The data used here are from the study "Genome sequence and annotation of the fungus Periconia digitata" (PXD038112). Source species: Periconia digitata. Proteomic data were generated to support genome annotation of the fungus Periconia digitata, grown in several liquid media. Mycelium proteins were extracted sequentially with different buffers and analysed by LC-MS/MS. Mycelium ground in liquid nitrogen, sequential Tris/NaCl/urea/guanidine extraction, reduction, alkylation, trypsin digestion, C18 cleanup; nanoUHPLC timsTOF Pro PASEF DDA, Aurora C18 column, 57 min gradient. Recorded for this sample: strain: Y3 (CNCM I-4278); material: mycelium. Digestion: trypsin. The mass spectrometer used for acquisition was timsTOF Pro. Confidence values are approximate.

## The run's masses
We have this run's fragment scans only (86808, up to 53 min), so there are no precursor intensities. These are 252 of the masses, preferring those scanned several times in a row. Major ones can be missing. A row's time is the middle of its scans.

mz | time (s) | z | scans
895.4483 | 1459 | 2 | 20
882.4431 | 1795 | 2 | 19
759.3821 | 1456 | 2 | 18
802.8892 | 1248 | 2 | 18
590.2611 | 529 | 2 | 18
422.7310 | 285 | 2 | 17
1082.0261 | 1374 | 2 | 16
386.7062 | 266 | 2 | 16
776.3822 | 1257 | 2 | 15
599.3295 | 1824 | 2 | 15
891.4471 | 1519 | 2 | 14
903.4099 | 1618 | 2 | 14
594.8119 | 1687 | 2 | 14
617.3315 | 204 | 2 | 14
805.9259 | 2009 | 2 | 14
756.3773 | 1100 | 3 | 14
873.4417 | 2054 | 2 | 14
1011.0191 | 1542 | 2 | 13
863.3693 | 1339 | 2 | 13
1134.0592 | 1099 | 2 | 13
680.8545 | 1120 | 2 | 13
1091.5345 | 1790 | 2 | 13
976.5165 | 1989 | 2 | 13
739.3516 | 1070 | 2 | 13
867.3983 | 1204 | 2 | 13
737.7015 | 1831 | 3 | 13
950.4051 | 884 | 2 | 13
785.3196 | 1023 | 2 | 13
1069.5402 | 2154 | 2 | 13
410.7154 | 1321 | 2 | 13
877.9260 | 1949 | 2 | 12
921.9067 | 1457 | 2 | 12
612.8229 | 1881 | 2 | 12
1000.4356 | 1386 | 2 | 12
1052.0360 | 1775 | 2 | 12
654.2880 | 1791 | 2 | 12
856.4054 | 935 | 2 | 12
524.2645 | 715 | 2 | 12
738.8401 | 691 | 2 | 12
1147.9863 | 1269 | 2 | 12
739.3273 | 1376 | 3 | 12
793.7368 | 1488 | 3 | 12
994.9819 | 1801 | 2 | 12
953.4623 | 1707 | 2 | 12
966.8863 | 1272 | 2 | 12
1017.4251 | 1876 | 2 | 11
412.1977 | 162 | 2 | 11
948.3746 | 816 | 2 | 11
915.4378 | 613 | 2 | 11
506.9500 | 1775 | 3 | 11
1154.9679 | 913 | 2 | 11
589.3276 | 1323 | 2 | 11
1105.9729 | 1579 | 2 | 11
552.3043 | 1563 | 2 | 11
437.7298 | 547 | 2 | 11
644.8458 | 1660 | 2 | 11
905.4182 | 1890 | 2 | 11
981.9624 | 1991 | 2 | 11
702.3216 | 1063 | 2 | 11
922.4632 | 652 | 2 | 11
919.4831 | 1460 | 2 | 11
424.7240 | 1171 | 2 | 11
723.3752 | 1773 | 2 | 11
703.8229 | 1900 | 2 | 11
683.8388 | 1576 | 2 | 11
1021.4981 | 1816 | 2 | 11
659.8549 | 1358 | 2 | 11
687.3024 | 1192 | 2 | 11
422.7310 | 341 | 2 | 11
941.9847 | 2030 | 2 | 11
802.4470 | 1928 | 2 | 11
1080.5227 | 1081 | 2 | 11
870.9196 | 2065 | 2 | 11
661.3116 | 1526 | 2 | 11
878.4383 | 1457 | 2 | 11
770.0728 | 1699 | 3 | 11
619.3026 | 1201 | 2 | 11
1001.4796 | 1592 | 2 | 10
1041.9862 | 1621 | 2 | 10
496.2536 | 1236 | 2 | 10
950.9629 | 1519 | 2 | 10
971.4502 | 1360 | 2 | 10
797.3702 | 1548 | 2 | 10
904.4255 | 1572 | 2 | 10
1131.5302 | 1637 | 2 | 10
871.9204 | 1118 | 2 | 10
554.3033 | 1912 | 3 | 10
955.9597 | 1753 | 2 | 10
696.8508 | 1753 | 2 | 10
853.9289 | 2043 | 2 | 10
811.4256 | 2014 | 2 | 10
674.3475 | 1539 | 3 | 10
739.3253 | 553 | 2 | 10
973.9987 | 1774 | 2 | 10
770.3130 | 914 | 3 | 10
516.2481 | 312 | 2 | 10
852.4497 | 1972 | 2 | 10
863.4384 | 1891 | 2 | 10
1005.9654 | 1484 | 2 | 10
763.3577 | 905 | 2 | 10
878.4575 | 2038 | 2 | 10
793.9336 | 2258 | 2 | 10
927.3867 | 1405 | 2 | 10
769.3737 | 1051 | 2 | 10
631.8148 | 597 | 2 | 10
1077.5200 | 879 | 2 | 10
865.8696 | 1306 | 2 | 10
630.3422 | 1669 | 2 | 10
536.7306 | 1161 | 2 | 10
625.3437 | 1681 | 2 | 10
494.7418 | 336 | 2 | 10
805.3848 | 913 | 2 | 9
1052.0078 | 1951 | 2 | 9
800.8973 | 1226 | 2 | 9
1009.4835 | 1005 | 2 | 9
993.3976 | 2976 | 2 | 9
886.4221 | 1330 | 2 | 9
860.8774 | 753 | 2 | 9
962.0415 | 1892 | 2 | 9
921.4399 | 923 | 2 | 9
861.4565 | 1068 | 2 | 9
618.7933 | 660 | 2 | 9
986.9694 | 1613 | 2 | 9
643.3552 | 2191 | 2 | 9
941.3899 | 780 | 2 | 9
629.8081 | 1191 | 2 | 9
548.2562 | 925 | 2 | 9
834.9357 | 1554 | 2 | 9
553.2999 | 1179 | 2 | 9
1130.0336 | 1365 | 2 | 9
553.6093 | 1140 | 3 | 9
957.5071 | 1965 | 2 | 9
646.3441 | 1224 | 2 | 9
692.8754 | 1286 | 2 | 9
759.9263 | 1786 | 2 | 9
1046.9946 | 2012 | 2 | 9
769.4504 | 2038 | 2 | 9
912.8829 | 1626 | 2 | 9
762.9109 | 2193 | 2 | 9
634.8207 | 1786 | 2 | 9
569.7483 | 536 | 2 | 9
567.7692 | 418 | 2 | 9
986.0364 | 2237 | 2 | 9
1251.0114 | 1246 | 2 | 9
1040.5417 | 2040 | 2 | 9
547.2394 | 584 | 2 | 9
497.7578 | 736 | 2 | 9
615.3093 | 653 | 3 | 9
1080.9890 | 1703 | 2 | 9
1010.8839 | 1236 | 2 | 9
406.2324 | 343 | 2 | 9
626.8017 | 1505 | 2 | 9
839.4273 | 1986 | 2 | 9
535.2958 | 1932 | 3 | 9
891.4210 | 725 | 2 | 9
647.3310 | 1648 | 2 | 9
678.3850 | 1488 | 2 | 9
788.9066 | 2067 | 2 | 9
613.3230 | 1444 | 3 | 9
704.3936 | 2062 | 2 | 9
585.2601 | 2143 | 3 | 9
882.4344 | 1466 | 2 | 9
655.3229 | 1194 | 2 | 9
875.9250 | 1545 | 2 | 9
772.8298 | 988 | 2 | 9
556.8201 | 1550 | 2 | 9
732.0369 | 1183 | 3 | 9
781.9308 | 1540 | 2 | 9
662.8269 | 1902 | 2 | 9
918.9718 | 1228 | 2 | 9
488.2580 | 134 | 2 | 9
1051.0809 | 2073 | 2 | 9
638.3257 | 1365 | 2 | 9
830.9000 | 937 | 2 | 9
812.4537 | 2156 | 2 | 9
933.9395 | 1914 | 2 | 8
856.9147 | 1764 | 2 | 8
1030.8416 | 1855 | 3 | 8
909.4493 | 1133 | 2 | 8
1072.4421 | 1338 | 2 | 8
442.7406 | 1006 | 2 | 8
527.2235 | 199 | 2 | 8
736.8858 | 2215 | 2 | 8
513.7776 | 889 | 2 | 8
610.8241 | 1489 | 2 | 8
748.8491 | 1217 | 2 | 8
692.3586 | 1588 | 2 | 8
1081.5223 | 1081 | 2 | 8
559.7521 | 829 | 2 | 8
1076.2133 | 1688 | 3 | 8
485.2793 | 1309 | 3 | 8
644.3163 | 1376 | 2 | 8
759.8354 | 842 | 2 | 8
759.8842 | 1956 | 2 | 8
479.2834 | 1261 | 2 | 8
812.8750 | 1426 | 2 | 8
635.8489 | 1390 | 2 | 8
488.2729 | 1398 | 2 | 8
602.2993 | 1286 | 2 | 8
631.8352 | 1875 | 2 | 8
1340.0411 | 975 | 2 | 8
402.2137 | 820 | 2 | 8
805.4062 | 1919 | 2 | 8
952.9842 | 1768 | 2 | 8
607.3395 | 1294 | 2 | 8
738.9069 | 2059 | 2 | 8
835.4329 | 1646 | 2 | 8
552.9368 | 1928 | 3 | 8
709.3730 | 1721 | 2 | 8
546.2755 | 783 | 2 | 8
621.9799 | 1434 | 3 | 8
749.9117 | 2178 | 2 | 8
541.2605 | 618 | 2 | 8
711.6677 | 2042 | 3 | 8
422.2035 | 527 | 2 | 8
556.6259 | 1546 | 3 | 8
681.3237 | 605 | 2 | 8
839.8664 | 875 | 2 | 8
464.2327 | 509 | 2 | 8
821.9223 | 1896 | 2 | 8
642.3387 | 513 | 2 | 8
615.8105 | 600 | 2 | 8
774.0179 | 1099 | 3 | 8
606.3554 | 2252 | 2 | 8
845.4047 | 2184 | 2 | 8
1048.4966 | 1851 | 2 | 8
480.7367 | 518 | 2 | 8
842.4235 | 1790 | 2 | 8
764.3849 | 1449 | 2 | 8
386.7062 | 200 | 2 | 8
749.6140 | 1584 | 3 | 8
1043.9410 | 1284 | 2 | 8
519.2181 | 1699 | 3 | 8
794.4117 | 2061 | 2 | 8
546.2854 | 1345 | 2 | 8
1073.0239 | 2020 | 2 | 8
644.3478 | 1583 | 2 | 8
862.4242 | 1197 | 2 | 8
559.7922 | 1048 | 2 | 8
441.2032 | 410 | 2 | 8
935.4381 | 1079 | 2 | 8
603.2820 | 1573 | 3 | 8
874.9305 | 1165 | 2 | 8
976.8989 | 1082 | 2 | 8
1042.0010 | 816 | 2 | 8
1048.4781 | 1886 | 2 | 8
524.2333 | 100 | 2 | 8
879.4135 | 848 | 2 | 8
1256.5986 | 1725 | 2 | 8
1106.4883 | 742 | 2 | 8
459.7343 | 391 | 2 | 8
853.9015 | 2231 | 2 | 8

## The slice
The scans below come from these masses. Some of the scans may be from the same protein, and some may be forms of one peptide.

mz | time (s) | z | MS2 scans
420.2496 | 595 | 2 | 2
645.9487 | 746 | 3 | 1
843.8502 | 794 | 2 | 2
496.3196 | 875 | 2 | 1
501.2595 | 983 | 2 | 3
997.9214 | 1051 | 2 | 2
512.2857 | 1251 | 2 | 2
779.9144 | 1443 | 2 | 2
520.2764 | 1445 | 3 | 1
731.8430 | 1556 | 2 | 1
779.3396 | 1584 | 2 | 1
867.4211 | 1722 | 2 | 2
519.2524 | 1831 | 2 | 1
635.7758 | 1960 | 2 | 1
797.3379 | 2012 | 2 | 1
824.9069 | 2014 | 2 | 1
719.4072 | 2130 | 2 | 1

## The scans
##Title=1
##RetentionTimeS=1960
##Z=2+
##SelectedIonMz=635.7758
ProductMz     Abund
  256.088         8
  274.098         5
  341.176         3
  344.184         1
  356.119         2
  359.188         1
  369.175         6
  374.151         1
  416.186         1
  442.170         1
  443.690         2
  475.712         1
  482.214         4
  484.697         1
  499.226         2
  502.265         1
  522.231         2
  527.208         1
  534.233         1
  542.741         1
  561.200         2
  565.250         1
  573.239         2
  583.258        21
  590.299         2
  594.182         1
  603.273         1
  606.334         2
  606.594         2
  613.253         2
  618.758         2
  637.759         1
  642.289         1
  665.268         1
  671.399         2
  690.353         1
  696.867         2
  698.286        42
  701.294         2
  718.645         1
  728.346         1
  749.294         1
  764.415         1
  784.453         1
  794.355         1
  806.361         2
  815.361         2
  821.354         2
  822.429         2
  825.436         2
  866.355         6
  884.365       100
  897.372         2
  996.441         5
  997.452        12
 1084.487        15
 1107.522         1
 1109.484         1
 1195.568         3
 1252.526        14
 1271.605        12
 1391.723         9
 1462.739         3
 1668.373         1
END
Annotation: 884.37 (y6) | 698.29 (y5) | 583.26 (y4) | 1084.49 (y8) | 997.45 (y7) | 256.09 (b3-18) | 369.18 (b4-18) | 866.36 (y6-18) | 274.10 (b3) | 482.21 (y3) | 499.23 (y7^2+) | 542.74 (y8^2+) | 534.23 (y8-17^2+) | 565.25 (y4-18)
Likeliest peptide: GESIWDTFC[Carbamidomethyl]R, probability 99%
Source protein: beta-glucosidase (PDIGIT_LOCUS12823, A0A9W4UPB4)

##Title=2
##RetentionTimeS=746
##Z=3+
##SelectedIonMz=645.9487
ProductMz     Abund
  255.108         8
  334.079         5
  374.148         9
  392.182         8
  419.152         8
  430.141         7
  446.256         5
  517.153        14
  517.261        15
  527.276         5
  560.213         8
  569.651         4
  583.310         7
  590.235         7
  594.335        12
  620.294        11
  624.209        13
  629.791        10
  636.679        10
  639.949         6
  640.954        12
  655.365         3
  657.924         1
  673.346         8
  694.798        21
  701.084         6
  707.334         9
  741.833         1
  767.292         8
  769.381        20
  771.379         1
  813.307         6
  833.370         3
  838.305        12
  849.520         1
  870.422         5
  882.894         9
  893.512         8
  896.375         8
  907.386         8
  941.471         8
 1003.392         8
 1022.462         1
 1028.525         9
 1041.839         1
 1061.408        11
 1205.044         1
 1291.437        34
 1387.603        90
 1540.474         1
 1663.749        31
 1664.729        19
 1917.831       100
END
Annotation: 1387.60 (y13) | 1663.75 (y15) | 769.38 (y7) | 629.79 (y12^2+) | 882.89 (y16^2+) | 941.47 (y9) | 255.11 (b3-18) | 419.15 (b4-17) | 583.31 (y5) | 639.95 (prec-18^3+) | 870.42 (y8) | 446.26 (y4) | 741.83 (y14-18^2+)
Likeliest peptide: NGTYIEDDSATDAHPTTK, probability 99%
Source protein: Cwf15/Cwc15 cell cycle control protein (PDIGIT_LOCUS10433, A0A9W4UME5)

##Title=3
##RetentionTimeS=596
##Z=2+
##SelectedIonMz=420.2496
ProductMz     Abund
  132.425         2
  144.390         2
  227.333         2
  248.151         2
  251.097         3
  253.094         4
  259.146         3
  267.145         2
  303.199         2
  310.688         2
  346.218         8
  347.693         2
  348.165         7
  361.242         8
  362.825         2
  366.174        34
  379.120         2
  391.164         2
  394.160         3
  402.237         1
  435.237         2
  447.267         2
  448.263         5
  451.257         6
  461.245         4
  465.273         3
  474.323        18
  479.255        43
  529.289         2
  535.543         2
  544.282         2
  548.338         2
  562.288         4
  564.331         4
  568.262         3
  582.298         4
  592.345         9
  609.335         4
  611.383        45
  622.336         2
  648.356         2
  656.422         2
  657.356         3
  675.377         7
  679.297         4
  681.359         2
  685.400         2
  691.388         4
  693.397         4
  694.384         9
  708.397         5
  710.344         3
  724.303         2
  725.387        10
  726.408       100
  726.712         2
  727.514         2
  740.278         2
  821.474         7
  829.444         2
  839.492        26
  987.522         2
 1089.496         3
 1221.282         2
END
Annotation: 726.41 (y6) | 611.38 (y5) | 479.26 (b4) | 366.17 (b3) | 839.49 (prec) | 474.32 (y4) | 592.35 (b5) | 361.24 (y3) | 348.17 (b3-18) | 675.38 (b6-18) | 708.40 (y6-18) | 693.40 (b6) | 461.25 (b4-18)
Likeliest peptide: IDHLITK, probability 99%
Source protein: PCI domain-containing protein (PDIGIT_LOCUS8733, A0A9W4UFS5)

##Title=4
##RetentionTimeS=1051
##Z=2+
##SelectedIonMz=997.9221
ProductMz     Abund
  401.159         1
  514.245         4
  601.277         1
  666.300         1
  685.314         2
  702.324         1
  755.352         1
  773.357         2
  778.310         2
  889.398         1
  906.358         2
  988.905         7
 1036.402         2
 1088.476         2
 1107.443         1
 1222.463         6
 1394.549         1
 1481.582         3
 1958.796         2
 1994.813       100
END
Annotation: 1994.81 (prec) | 988.91 (prec-18^2+) | 1222.46 (y11) | 514.25 (b5) | 1481.58 (y14) | 773.36 (b8) | 1088.48 (b11) | 778.31 (y7) | 1036.40 (y9) | 1394.55 (y13) | 702.32 (b7) | 1107.44 (y10) | 755.35 (b8-18) | 601.28 (b6)
Likeliest peptide: ALDDVSTADAEEGDESDQK, probability 90%
Source protein: Cwf15/Cwc15 cell cycle control protein (PDIGIT_LOCUS10433, A0A9W4UME5)

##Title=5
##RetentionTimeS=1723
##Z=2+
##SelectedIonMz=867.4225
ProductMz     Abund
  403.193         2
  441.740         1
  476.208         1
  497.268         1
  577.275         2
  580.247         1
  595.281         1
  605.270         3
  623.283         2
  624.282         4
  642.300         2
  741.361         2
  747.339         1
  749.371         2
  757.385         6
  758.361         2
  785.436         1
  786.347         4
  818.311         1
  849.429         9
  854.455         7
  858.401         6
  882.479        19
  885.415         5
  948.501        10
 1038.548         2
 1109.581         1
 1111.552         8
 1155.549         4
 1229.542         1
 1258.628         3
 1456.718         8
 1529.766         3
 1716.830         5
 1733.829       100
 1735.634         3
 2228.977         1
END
Annotation: 1733.83 (prec) | 948.50 (y9) | 849.43 (y8) | 1456.72 (y13) | 1111.55 (y10) | 757.39 (y14^2+) | 858.40 (prec-18^2+) | 885.42 (b8) | 786.35 (b7) | 1258.63 (y11) | 605.27 (b6-18) | 623.28 (b6) | 1229.54 (b11) | 476.21 (b5)
Likeliest peptide: YGGPTFYVTENGTSLK, probability 90%
Source protein: beta-glucosidase (PDIGIT_LOCUS12823, A0A9W4UPB4)

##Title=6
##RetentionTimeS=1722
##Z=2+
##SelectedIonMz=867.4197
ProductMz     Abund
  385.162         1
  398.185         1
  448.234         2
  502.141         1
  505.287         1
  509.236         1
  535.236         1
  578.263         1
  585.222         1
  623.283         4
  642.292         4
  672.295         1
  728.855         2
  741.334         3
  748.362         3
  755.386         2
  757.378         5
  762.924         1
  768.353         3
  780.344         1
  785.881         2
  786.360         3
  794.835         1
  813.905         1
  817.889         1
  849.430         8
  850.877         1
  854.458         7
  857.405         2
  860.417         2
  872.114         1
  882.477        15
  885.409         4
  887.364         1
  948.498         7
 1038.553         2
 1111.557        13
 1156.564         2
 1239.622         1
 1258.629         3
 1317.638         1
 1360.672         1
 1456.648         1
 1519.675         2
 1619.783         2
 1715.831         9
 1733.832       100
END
The same precursor as scan 5 and at about the same time. Recurring here: scan 5's b6, b7, b8, y8, y9, y10, y11 and y14^2+.
Annotation: 1733.83 (prec) | 1111.56 (y10) | 849.43 (y8) | 948.50 (y9) | 757.38 (y14^2+) | 623.28 (b6) | 885.41 (b8) | 1258.63 (y11) | 786.36 (b7) | 748.36 (y14-18^2+) | 728.86 (y13^2+) | 785.88 (y15^2+) | 1456.65 (b14-18) | 509.24 (int PTFY)
Likeliest peptide: YGGPTFYVTENGTSLK, probability 90%
Source protein: beta-glucosidase (PDIGIT_LOCUS12823, A0A9W4UPB4)

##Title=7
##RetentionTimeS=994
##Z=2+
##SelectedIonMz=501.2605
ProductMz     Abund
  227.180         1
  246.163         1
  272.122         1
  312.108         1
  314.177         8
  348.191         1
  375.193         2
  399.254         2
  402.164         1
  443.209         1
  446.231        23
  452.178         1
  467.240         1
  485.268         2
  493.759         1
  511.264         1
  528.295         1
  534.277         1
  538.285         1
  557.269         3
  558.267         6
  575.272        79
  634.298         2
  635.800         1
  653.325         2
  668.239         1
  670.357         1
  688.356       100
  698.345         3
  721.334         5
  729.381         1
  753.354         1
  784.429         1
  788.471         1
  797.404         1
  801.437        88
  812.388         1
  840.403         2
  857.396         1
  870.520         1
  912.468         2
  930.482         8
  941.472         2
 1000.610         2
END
Annotation: 688.36 (y6) | 801.44 (y7) | 575.27 (y5) | 446.23 (y4) | 930.48 (y8) | 912.47 (y8-18) | 375.19 (y3) | 443.21 (int LEAE) | 272.12 (int AEA) | 538.29 (b5-18)
Likeliest peptide: AELLEAEAR, probability 99%
Source protein: Cwf15/Cwc15 cell cycle control protein (PDIGIT_LOCUS10433, A0A9W4UME5)

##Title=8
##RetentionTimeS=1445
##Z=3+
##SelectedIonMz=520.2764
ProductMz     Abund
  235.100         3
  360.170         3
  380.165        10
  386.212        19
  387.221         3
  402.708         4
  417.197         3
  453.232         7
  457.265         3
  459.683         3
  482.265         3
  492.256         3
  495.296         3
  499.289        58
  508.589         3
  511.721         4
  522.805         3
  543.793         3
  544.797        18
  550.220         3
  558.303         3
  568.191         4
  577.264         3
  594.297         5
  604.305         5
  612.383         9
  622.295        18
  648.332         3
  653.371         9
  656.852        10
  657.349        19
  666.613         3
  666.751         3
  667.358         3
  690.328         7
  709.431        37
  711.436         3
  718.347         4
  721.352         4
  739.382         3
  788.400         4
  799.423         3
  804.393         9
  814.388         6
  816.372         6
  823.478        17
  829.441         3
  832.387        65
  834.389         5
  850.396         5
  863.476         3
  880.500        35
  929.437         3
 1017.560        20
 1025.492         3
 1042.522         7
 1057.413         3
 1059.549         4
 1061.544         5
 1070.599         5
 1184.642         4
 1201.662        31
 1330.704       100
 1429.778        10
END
Annotation: 1330.70 (y12) | 832.39 (b8-18) | 499.29 (y4) | 709.43 (y6) | 880.50 (y8) | 1201.66 (y11) | 1017.56 (y9) | 386.21 (y3) | 657.35 (y12-17^2+) | 544.80 (y10^2+) | 823.48 (y7) | 380.17 (int AHGN) | 656.85 (y12-18^2+) | 1429.78 (y13) | 612.38 (y5) | 1042.52 (b10-18) | 453.23 (b4-18) | 850.40 (b8) | 718.35 (b7-18) | 1184.64 (y11-17) | 482.27 (y4-17) | 417.20 (b8-17^2+) | 863.48 (y8-17) | 929.44 (b9-18)
Likeliest peptide: EVEIAHGNPLLNPR, probability 99%
Source protein: Cwf15/Cwc15 cell cycle control protein (PDIGIT_LOCUS10433, A0A9W4UME5)

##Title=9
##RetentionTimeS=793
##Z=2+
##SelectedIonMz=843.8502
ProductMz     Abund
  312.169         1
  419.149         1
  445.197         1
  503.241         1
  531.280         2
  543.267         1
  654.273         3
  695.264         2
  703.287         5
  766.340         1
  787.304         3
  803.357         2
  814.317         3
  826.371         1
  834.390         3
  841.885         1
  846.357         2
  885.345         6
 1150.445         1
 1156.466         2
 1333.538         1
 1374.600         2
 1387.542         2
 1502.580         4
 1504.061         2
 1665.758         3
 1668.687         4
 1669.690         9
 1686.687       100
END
Annotation: 1686.69 (prec) | 885.35 (y7) | 703.29 (b8) | 1502.58 (y14) | 814.32 (y6) | 654.27 (y5) | 787.30 (y15^2+) | 1387.54 (y13) | 1156.47 (y10)
Likeliest peptide: IADGSSGDVAC[Carbamidomethyl]DSYNR, probability 99%
Source protein: beta-glucosidase (PDIGIT_LOCUS12823, A0A9W4UPB4)

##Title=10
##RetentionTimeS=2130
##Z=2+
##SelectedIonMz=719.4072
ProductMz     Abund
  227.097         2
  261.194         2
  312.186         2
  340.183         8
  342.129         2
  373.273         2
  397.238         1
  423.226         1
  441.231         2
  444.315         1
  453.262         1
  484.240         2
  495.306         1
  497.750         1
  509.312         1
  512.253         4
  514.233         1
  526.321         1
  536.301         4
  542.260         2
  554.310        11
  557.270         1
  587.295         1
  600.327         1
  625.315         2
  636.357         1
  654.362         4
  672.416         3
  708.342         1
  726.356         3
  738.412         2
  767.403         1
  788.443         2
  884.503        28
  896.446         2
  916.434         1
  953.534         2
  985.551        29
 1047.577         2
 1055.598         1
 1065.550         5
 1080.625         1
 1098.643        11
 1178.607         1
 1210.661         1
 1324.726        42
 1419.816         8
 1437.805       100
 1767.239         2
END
Annotation: 1437.81 (prec) | 1324.73 (y12) | 985.55 (y9) | 884.50 (y8) | 554.31 (b5) | 1098.64 (y10) | 340.18 (b3) | 1065.55 (b10) | 654.36 (y12-17^2+) | 536.30 (b5-18) | 672.42 (y6) | 312.19 (a3) | 441.23 (int PELT) | 342.13 (int PDE) | 373.27 (y3) | 625.32 (int PDEVAL) | 1210.66 (y11-17) | 1178.61 (b11) | 1080.63 (y10-18) | 453.26 (b4) | 526.32 (a5) | 444.32 (y4)
Likeliest peptide: LPELTPDEVALIK, probability 99%
Source protein: beta-glucosidase (PDIGIT_LOCUS12823, A0A9W4UPB4)

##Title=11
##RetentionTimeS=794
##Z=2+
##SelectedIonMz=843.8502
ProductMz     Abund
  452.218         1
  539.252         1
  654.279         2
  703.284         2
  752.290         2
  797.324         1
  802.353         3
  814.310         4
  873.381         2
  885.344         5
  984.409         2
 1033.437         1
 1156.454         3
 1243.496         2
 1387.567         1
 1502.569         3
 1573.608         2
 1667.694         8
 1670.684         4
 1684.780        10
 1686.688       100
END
The same precursor as scan 9 and at about the same time. Recurring here: that scan's b8, y5, y6, y7, y10 and y14.
Annotation: 1686.69 (prec) | 885.34 (y7) | 814.31 (y6) | 1502.57 (y14) | 1156.45 (y10) | 802.35 (b9) | 703.28 (b8) | 873.38 (b10) | 1573.61 (y15) | 984.41 (y8) | 654.28 (y5) | 1243.50 (y11) | 539.25 (y4) | 452.22 (y3)
Likeliest peptide: IADGSSGDVAC[Carbamidomethyl]DSYNR, probability 99%
Source protein: beta-glucosidase (PDIGIT_LOCUS12823, A0A9W4UPB4)

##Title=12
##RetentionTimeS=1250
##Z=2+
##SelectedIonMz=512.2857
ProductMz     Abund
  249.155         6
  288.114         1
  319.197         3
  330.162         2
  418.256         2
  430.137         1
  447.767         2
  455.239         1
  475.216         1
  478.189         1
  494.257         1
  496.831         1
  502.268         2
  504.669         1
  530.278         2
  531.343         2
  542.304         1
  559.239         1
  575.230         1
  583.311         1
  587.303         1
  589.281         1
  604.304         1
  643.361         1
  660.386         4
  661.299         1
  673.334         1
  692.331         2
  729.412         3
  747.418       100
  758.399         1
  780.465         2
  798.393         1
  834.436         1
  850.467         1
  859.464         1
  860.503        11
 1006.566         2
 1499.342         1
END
Annotation: 747.42 (y7) | 860.50 (y8) | 249.16 (a2) | 660.39 (y6) | 319.20 (y3) | 729.41 (y7-18) | 418.26 (y4) | 531.34 (y5) | 330.16 (int ISE) | 643.36 (y6-17) | 475.22 (b4-18)
Likeliest peptide: YISELVTAK, probability 99%
Source protein: PCI domain-containing protein (PDIGIT_LOCUS8733, A0A9W4UFS5)

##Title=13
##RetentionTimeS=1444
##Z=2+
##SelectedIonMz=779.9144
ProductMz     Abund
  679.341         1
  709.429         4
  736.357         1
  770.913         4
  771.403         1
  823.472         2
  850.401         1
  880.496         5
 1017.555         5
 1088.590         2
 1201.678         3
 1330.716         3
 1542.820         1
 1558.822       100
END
Same neutral mass as scan 8, in a different charge state and at about the same time. Recurring here: that scan's b8, y6, y7, y8, y9, y11 and y12.
Annotation: 1558.82 (prec) | 880.50 (y8) | 1017.56 (y9) | 709.43 (y6) | 770.91 (prec-18^2+) | 1201.68 (y11) | 1330.72 (y12) | 823.47 (y7) | 1088.59 (y10) | 771.40 (prec-17^2+) | 736.36 (b7) | 850.40 (b8) | 679.34 (b6)
Likeliest peptide: EVEIAHGNPLLNPR, probability 99%
Source protein: Cwf15/Cwc15 cell cycle control protein (PDIGIT_LOCUS10433, A0A9W4UME5)

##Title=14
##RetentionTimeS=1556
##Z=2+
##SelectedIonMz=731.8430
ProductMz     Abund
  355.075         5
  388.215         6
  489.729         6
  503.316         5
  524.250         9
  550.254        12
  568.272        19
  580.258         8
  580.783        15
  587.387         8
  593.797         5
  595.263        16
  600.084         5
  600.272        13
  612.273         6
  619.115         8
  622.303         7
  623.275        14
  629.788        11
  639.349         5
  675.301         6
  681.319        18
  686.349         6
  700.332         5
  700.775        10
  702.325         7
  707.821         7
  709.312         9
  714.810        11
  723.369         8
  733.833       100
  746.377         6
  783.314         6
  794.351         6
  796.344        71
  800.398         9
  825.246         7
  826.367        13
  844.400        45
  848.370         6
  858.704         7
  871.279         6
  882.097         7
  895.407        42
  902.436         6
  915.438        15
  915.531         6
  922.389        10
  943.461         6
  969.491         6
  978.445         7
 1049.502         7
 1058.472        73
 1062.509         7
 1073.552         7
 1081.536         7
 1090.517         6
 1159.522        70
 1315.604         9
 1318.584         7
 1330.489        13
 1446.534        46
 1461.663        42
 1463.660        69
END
Annotation: 1058.47 (y9) | 796.34 (y7) | 1159.52 (y10) | 895.41 (y8) | 568.27 (b5) | 681.32 (y6) | 550.25 (b5-18) | 629.79 (y11^2+) | 1315.60 (y12) | 580.26 (y10^2+)
Likeliest peptide: FGVTYVDYEGGQK, probability 99%
Source protein: beta-glucosidase (PDIGIT_LOCUS12823, A0A9W4UPB4)

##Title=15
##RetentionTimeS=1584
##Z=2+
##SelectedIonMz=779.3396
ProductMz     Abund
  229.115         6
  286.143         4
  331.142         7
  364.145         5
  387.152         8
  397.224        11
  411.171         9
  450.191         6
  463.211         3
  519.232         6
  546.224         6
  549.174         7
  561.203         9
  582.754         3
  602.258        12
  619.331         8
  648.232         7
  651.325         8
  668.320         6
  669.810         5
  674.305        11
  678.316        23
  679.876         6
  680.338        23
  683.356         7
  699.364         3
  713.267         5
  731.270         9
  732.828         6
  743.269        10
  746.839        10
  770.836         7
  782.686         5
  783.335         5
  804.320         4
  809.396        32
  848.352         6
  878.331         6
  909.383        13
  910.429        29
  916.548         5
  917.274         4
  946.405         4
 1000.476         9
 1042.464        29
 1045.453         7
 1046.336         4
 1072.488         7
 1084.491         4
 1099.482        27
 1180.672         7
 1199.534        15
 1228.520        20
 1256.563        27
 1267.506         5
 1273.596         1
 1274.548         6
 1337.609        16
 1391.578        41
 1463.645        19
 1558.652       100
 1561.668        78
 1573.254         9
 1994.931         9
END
Annotation: 809.40 (y7) | 910.43 (y8) | 1256.56 (y12) | 680.34 (y6) | 678.32 (y13^2+) | 1337.61 (y13-18) | 1199.53 (y11) | 397.22 (y4) | 731.27 (b8-18) | 387.15 (int DVGD) | 770.84 (prec-17^2+) | 878.33 (b9) | 1274.55 (b12) | 1084.49 (y10)
Likeliest peptide: SDVGDSSTEPWIAGH, probability 99%
Source protein: beta-glucosidase (PDIGIT_LOCUS12823, A0A9W4UPB4)

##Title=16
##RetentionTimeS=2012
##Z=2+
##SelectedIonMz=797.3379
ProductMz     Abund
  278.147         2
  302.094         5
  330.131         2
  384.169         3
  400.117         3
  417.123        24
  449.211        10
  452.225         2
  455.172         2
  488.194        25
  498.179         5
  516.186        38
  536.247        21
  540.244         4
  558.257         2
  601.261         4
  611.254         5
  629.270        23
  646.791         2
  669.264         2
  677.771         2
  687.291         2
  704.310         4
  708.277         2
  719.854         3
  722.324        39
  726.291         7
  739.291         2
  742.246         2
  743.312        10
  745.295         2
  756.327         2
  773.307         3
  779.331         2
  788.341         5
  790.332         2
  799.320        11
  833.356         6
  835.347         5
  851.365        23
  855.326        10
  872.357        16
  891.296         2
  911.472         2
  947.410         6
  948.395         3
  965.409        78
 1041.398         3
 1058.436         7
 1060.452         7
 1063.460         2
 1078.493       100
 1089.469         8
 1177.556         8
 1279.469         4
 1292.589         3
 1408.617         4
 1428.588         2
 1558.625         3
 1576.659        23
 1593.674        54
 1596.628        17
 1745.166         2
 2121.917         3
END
Annotation: 1078.49 (y9) | 965.41 (y8) | 1593.67 (prec) | 722.32 (y6) | 516.19 (b5) | 488.19 (a5) | 417.12 (b4) | 851.37 (y7) | 629.27 (b6) | 536.25 (y5) | 872.36 (b8) | 855.33 (b8-17) | 449.21 (y4) | 743.31 (b7) | 1177.56 (y10) | 1058.44 (b9) | 726.29 (b7-17) | 833.36 (y7-18) | 947.41 (y8-18) | 611.25 (b6-18) | 302.09 (b3) | 788.34 (prec-18^2+) | 498.18 (b5-18) | 704.31 (y12^2+) | 1292.59 (y11) | 1041.40 (b9-17) | 646.79 (y11^2+) | 278.15 (y2)
Likeliest peptide: DADDVLNEWSGNMK, probability 99%
Source protein: PCI domain-containing protein (PDIGIT_LOCUS8733, A0A9W4UFS5)

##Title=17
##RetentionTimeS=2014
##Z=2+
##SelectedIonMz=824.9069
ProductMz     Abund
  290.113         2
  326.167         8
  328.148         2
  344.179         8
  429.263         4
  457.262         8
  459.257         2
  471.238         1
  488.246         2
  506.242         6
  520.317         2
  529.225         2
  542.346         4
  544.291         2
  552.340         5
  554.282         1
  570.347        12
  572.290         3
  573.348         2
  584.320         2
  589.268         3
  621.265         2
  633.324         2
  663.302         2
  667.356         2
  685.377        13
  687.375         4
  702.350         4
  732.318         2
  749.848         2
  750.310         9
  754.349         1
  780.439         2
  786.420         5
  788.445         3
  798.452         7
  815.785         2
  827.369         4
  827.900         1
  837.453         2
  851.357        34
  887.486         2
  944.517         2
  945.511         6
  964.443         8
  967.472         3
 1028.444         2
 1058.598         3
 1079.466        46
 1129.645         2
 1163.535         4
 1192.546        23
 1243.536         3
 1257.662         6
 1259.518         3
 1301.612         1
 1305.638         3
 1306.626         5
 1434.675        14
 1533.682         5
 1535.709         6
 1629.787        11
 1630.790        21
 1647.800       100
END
Annotation: 1079.47 (y9) | 851.36 (y7) | 1192.55 (y10) | 1434.68 (y12) | 685.38 (b6) | 570.35 (b5) | 750.31 (y6) | 457.26 (b4) | 344.18 (b3) | 964.44 (y8) | 326.17 (b3-18) | 798.45 (b7) | 506.24 (y4) | 1535.71 (y13) | 552.34 (b5-18) | 1305.64 (y11) | 780.44 (b7-18) | 667.36 (b6-18) | 621.27 (y5) | 471.24 (int ELLD)
Likeliest peptide: LTELLDLTEDETEK, probability 99%
Source protein: PCI domain-containing protein (PDIGIT_LOCUS8733, A0A9W4UFS5)

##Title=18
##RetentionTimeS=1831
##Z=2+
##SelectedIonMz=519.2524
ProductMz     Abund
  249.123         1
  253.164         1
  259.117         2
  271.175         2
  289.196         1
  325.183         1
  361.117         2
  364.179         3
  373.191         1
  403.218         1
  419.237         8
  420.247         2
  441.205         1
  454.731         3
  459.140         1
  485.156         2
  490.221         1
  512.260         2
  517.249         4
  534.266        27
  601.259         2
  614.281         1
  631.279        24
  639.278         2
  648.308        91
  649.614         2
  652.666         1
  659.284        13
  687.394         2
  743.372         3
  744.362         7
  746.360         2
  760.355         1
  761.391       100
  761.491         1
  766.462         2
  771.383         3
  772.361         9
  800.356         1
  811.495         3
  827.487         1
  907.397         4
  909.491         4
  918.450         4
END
Annotation: 761.39 (y6) | 648.31 (y5) | 534.27 (y4) | 631.28 (y5-17) | 419.24 (y3) | 744.36 (y6-17) | 454.73 (y7^2+) | 361.12 (int NDM) | 601.26 (b5-18) | 271.18 (y2-17) | 249.12 (a2)
Likeliest peptide: EFINDMLR, probability 99%
Source protein: Cwf15/Cwc15 cell cycle control protein (PDIGIT_LOCUS10433, A0A9W4UME5)

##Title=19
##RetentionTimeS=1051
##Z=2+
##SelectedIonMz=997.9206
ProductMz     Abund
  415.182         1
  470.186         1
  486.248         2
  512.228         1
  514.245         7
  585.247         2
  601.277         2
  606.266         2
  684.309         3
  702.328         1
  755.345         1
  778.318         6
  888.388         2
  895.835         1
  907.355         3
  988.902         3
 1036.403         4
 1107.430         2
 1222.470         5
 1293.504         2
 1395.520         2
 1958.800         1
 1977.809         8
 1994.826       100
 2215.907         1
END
The same precursor as scan 4 and at about the same time. Shared peaks include scan 4's b5, b6, b7, y7, y9, y10 and y11.
Annotation: 1994.83 (prec) | 514.25 (b5) | 778.32 (y7) | 1222.47 (y11) | 1036.40 (y9) | 684.31 (b7-18) | 988.90 (prec-18^2+) | 907.36 (y8) | 601.28 (b6) | 1293.50 (y12) | 606.27 (y5) | 888.39 (b9) | 1107.43 (y10) | 702.33 (b7) | 755.35 (b8-18) | 415.18 (b4)
Likeliest peptide: ALDDVSTADAEEGDESDQK, probability 99%
Source protein: Cwf15/Cwc15 cell cycle control protein (PDIGIT_LOCUS10433, A0A9W4UME5)

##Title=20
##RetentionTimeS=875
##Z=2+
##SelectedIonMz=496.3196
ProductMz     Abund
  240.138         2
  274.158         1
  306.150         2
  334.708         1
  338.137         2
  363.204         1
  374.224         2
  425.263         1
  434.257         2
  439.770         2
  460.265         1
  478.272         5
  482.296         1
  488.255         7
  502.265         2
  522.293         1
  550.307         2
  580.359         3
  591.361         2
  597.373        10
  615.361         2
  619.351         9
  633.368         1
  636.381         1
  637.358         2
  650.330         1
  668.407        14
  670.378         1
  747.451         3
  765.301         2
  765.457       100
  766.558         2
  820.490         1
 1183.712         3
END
Annotation: 765.46 (y7) | 668.41 (y6) | 597.37 (y5) | 619.35 (int PAHTVL) | 747.45 (y7-18) | 439.77 (y8^2+) | 615.36 (b6-18) | 374.22 (y7-18^2+) | 633.37 (b6) | 334.71 (y6^2+)
Likeliest peptide: LLPAHTVLK, probability 85%; alternatively another sequence or form, probability 15%
Source protein: Cwf15/Cwc15 cell cycle control protein (PDIGIT_LOCUS10433, A0A9W4UME5)

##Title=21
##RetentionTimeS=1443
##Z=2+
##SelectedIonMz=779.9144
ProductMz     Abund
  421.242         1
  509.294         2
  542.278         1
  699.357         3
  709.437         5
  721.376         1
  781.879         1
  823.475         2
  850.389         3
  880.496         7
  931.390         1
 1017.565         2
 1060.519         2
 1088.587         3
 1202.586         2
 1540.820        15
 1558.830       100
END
Same precursor as scan 13 and at about the same time. Shared peaks include that scan's b8, y6, y7, y8, y9 and y10.
Annotation: 1558.83 (prec) | 880.50 (y8) | 709.44 (y6) | 850.39 (b8) | 1088.59 (y10) | 823.48 (y7) | 1017.57 (y9) | 542.28 (b5)
Likeliest peptide: EVEIAHGNPLLNPR, probability 90%
Source protein: Cwf15/Cwc15 cell cycle control protein (PDIGIT_LOCUS10433, A0A9W4UME5)

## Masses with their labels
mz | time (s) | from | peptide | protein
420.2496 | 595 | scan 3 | IDHLITK | PCI domain-containing protein (A0A9W4UFS5)
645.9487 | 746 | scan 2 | NGTYIEDDSATDAHPTTK | Cwf15/Cwc15 cell cycle control protein (A0A9W4UME5)
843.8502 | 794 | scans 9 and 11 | IADGSSGDVAC[Carbamidomethyl]DSYNR | beta-glucosidase (A0A9W4UPB4)
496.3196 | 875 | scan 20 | LLPAHTVLK | Cwf15/Cwc15 cell cycle control protein (A0A9W4UME5)
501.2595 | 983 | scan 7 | AELLEAEAR | Cwf15/Cwc15 cell cycle control protein (A0A9W4UME5)
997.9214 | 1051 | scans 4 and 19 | ALDDVSTADAEEGDESDQK | Cwf15/Cwc15 cell cycle control protein (A0A9W4UME5)
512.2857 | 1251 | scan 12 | YISELVTAK | PCI domain-containing protein (A0A9W4UFS5)
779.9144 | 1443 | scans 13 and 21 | EVEIAHGNPLLNPR | Cwf15/Cwc15 cell cycle control protein (A0A9W4UME5)
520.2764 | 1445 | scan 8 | EVEIAHGNPLLNPR | Cwf15/Cwc15 cell cycle control protein (A0A9W4UME5)
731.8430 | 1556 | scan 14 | FGVTYVDYEGGQK | beta-glucosidase (A0A9W4UPB4)
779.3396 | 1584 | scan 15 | SDVGDSSTEPWIAGH | beta-glucosidase (A0A9W4UPB4)
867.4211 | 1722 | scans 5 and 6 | YGGPTFYVTENGTSLK | beta-glucosidase (A0A9W4UPB4)
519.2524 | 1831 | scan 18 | EFINDMLR | Cwf15/Cwc15 cell cycle control protein (A0A9W4UME5)
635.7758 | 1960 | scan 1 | GESIWDTFC[Carbamidomethyl]R | beta-glucosidase (A0A9W4UPB4)
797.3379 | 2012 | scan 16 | DADDVLNEWSGNMK | PCI domain-containing protein (A0A9W4UFS5)
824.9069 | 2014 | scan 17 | LTELLDLTEDETEK | PCI domain-containing protein (A0A9W4UFS5)
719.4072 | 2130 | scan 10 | LPELTPDEVALIK | beta-glucosidase (A0A9W4UPB4)

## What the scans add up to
- Scans 1, 5, 6, 9, 10, 11, 14 and 15: 6 peptides of beta-glucosidase (PDIGIT_LOCUS12823, A0A9W4UPB4). These scans cover residues 61-70, 75-90, 225-239, 319-331, 402-417 and 477-489 of its 510 residues.
- Scans 2, 4, 7, 8, 13, 18, 19, 20 and 21: 6 peptides of Cwf15/Cwc15 cell cycle control protein (PDIGIT_LOCUS10433, A0A9W4UME5). These scans cover residues 27-35, 54-62, 68-85, 87-105, 176-189 and 218-225 of its 238 residues.
- Scans 3, 12, 16 and 17: 4 peptides of PCI domain-containing protein (PDIGIT_LOCUS8733, A0A9W4UFS5). These scans cover residues 402-424, 444-457 and 466-472 of its 495 residues.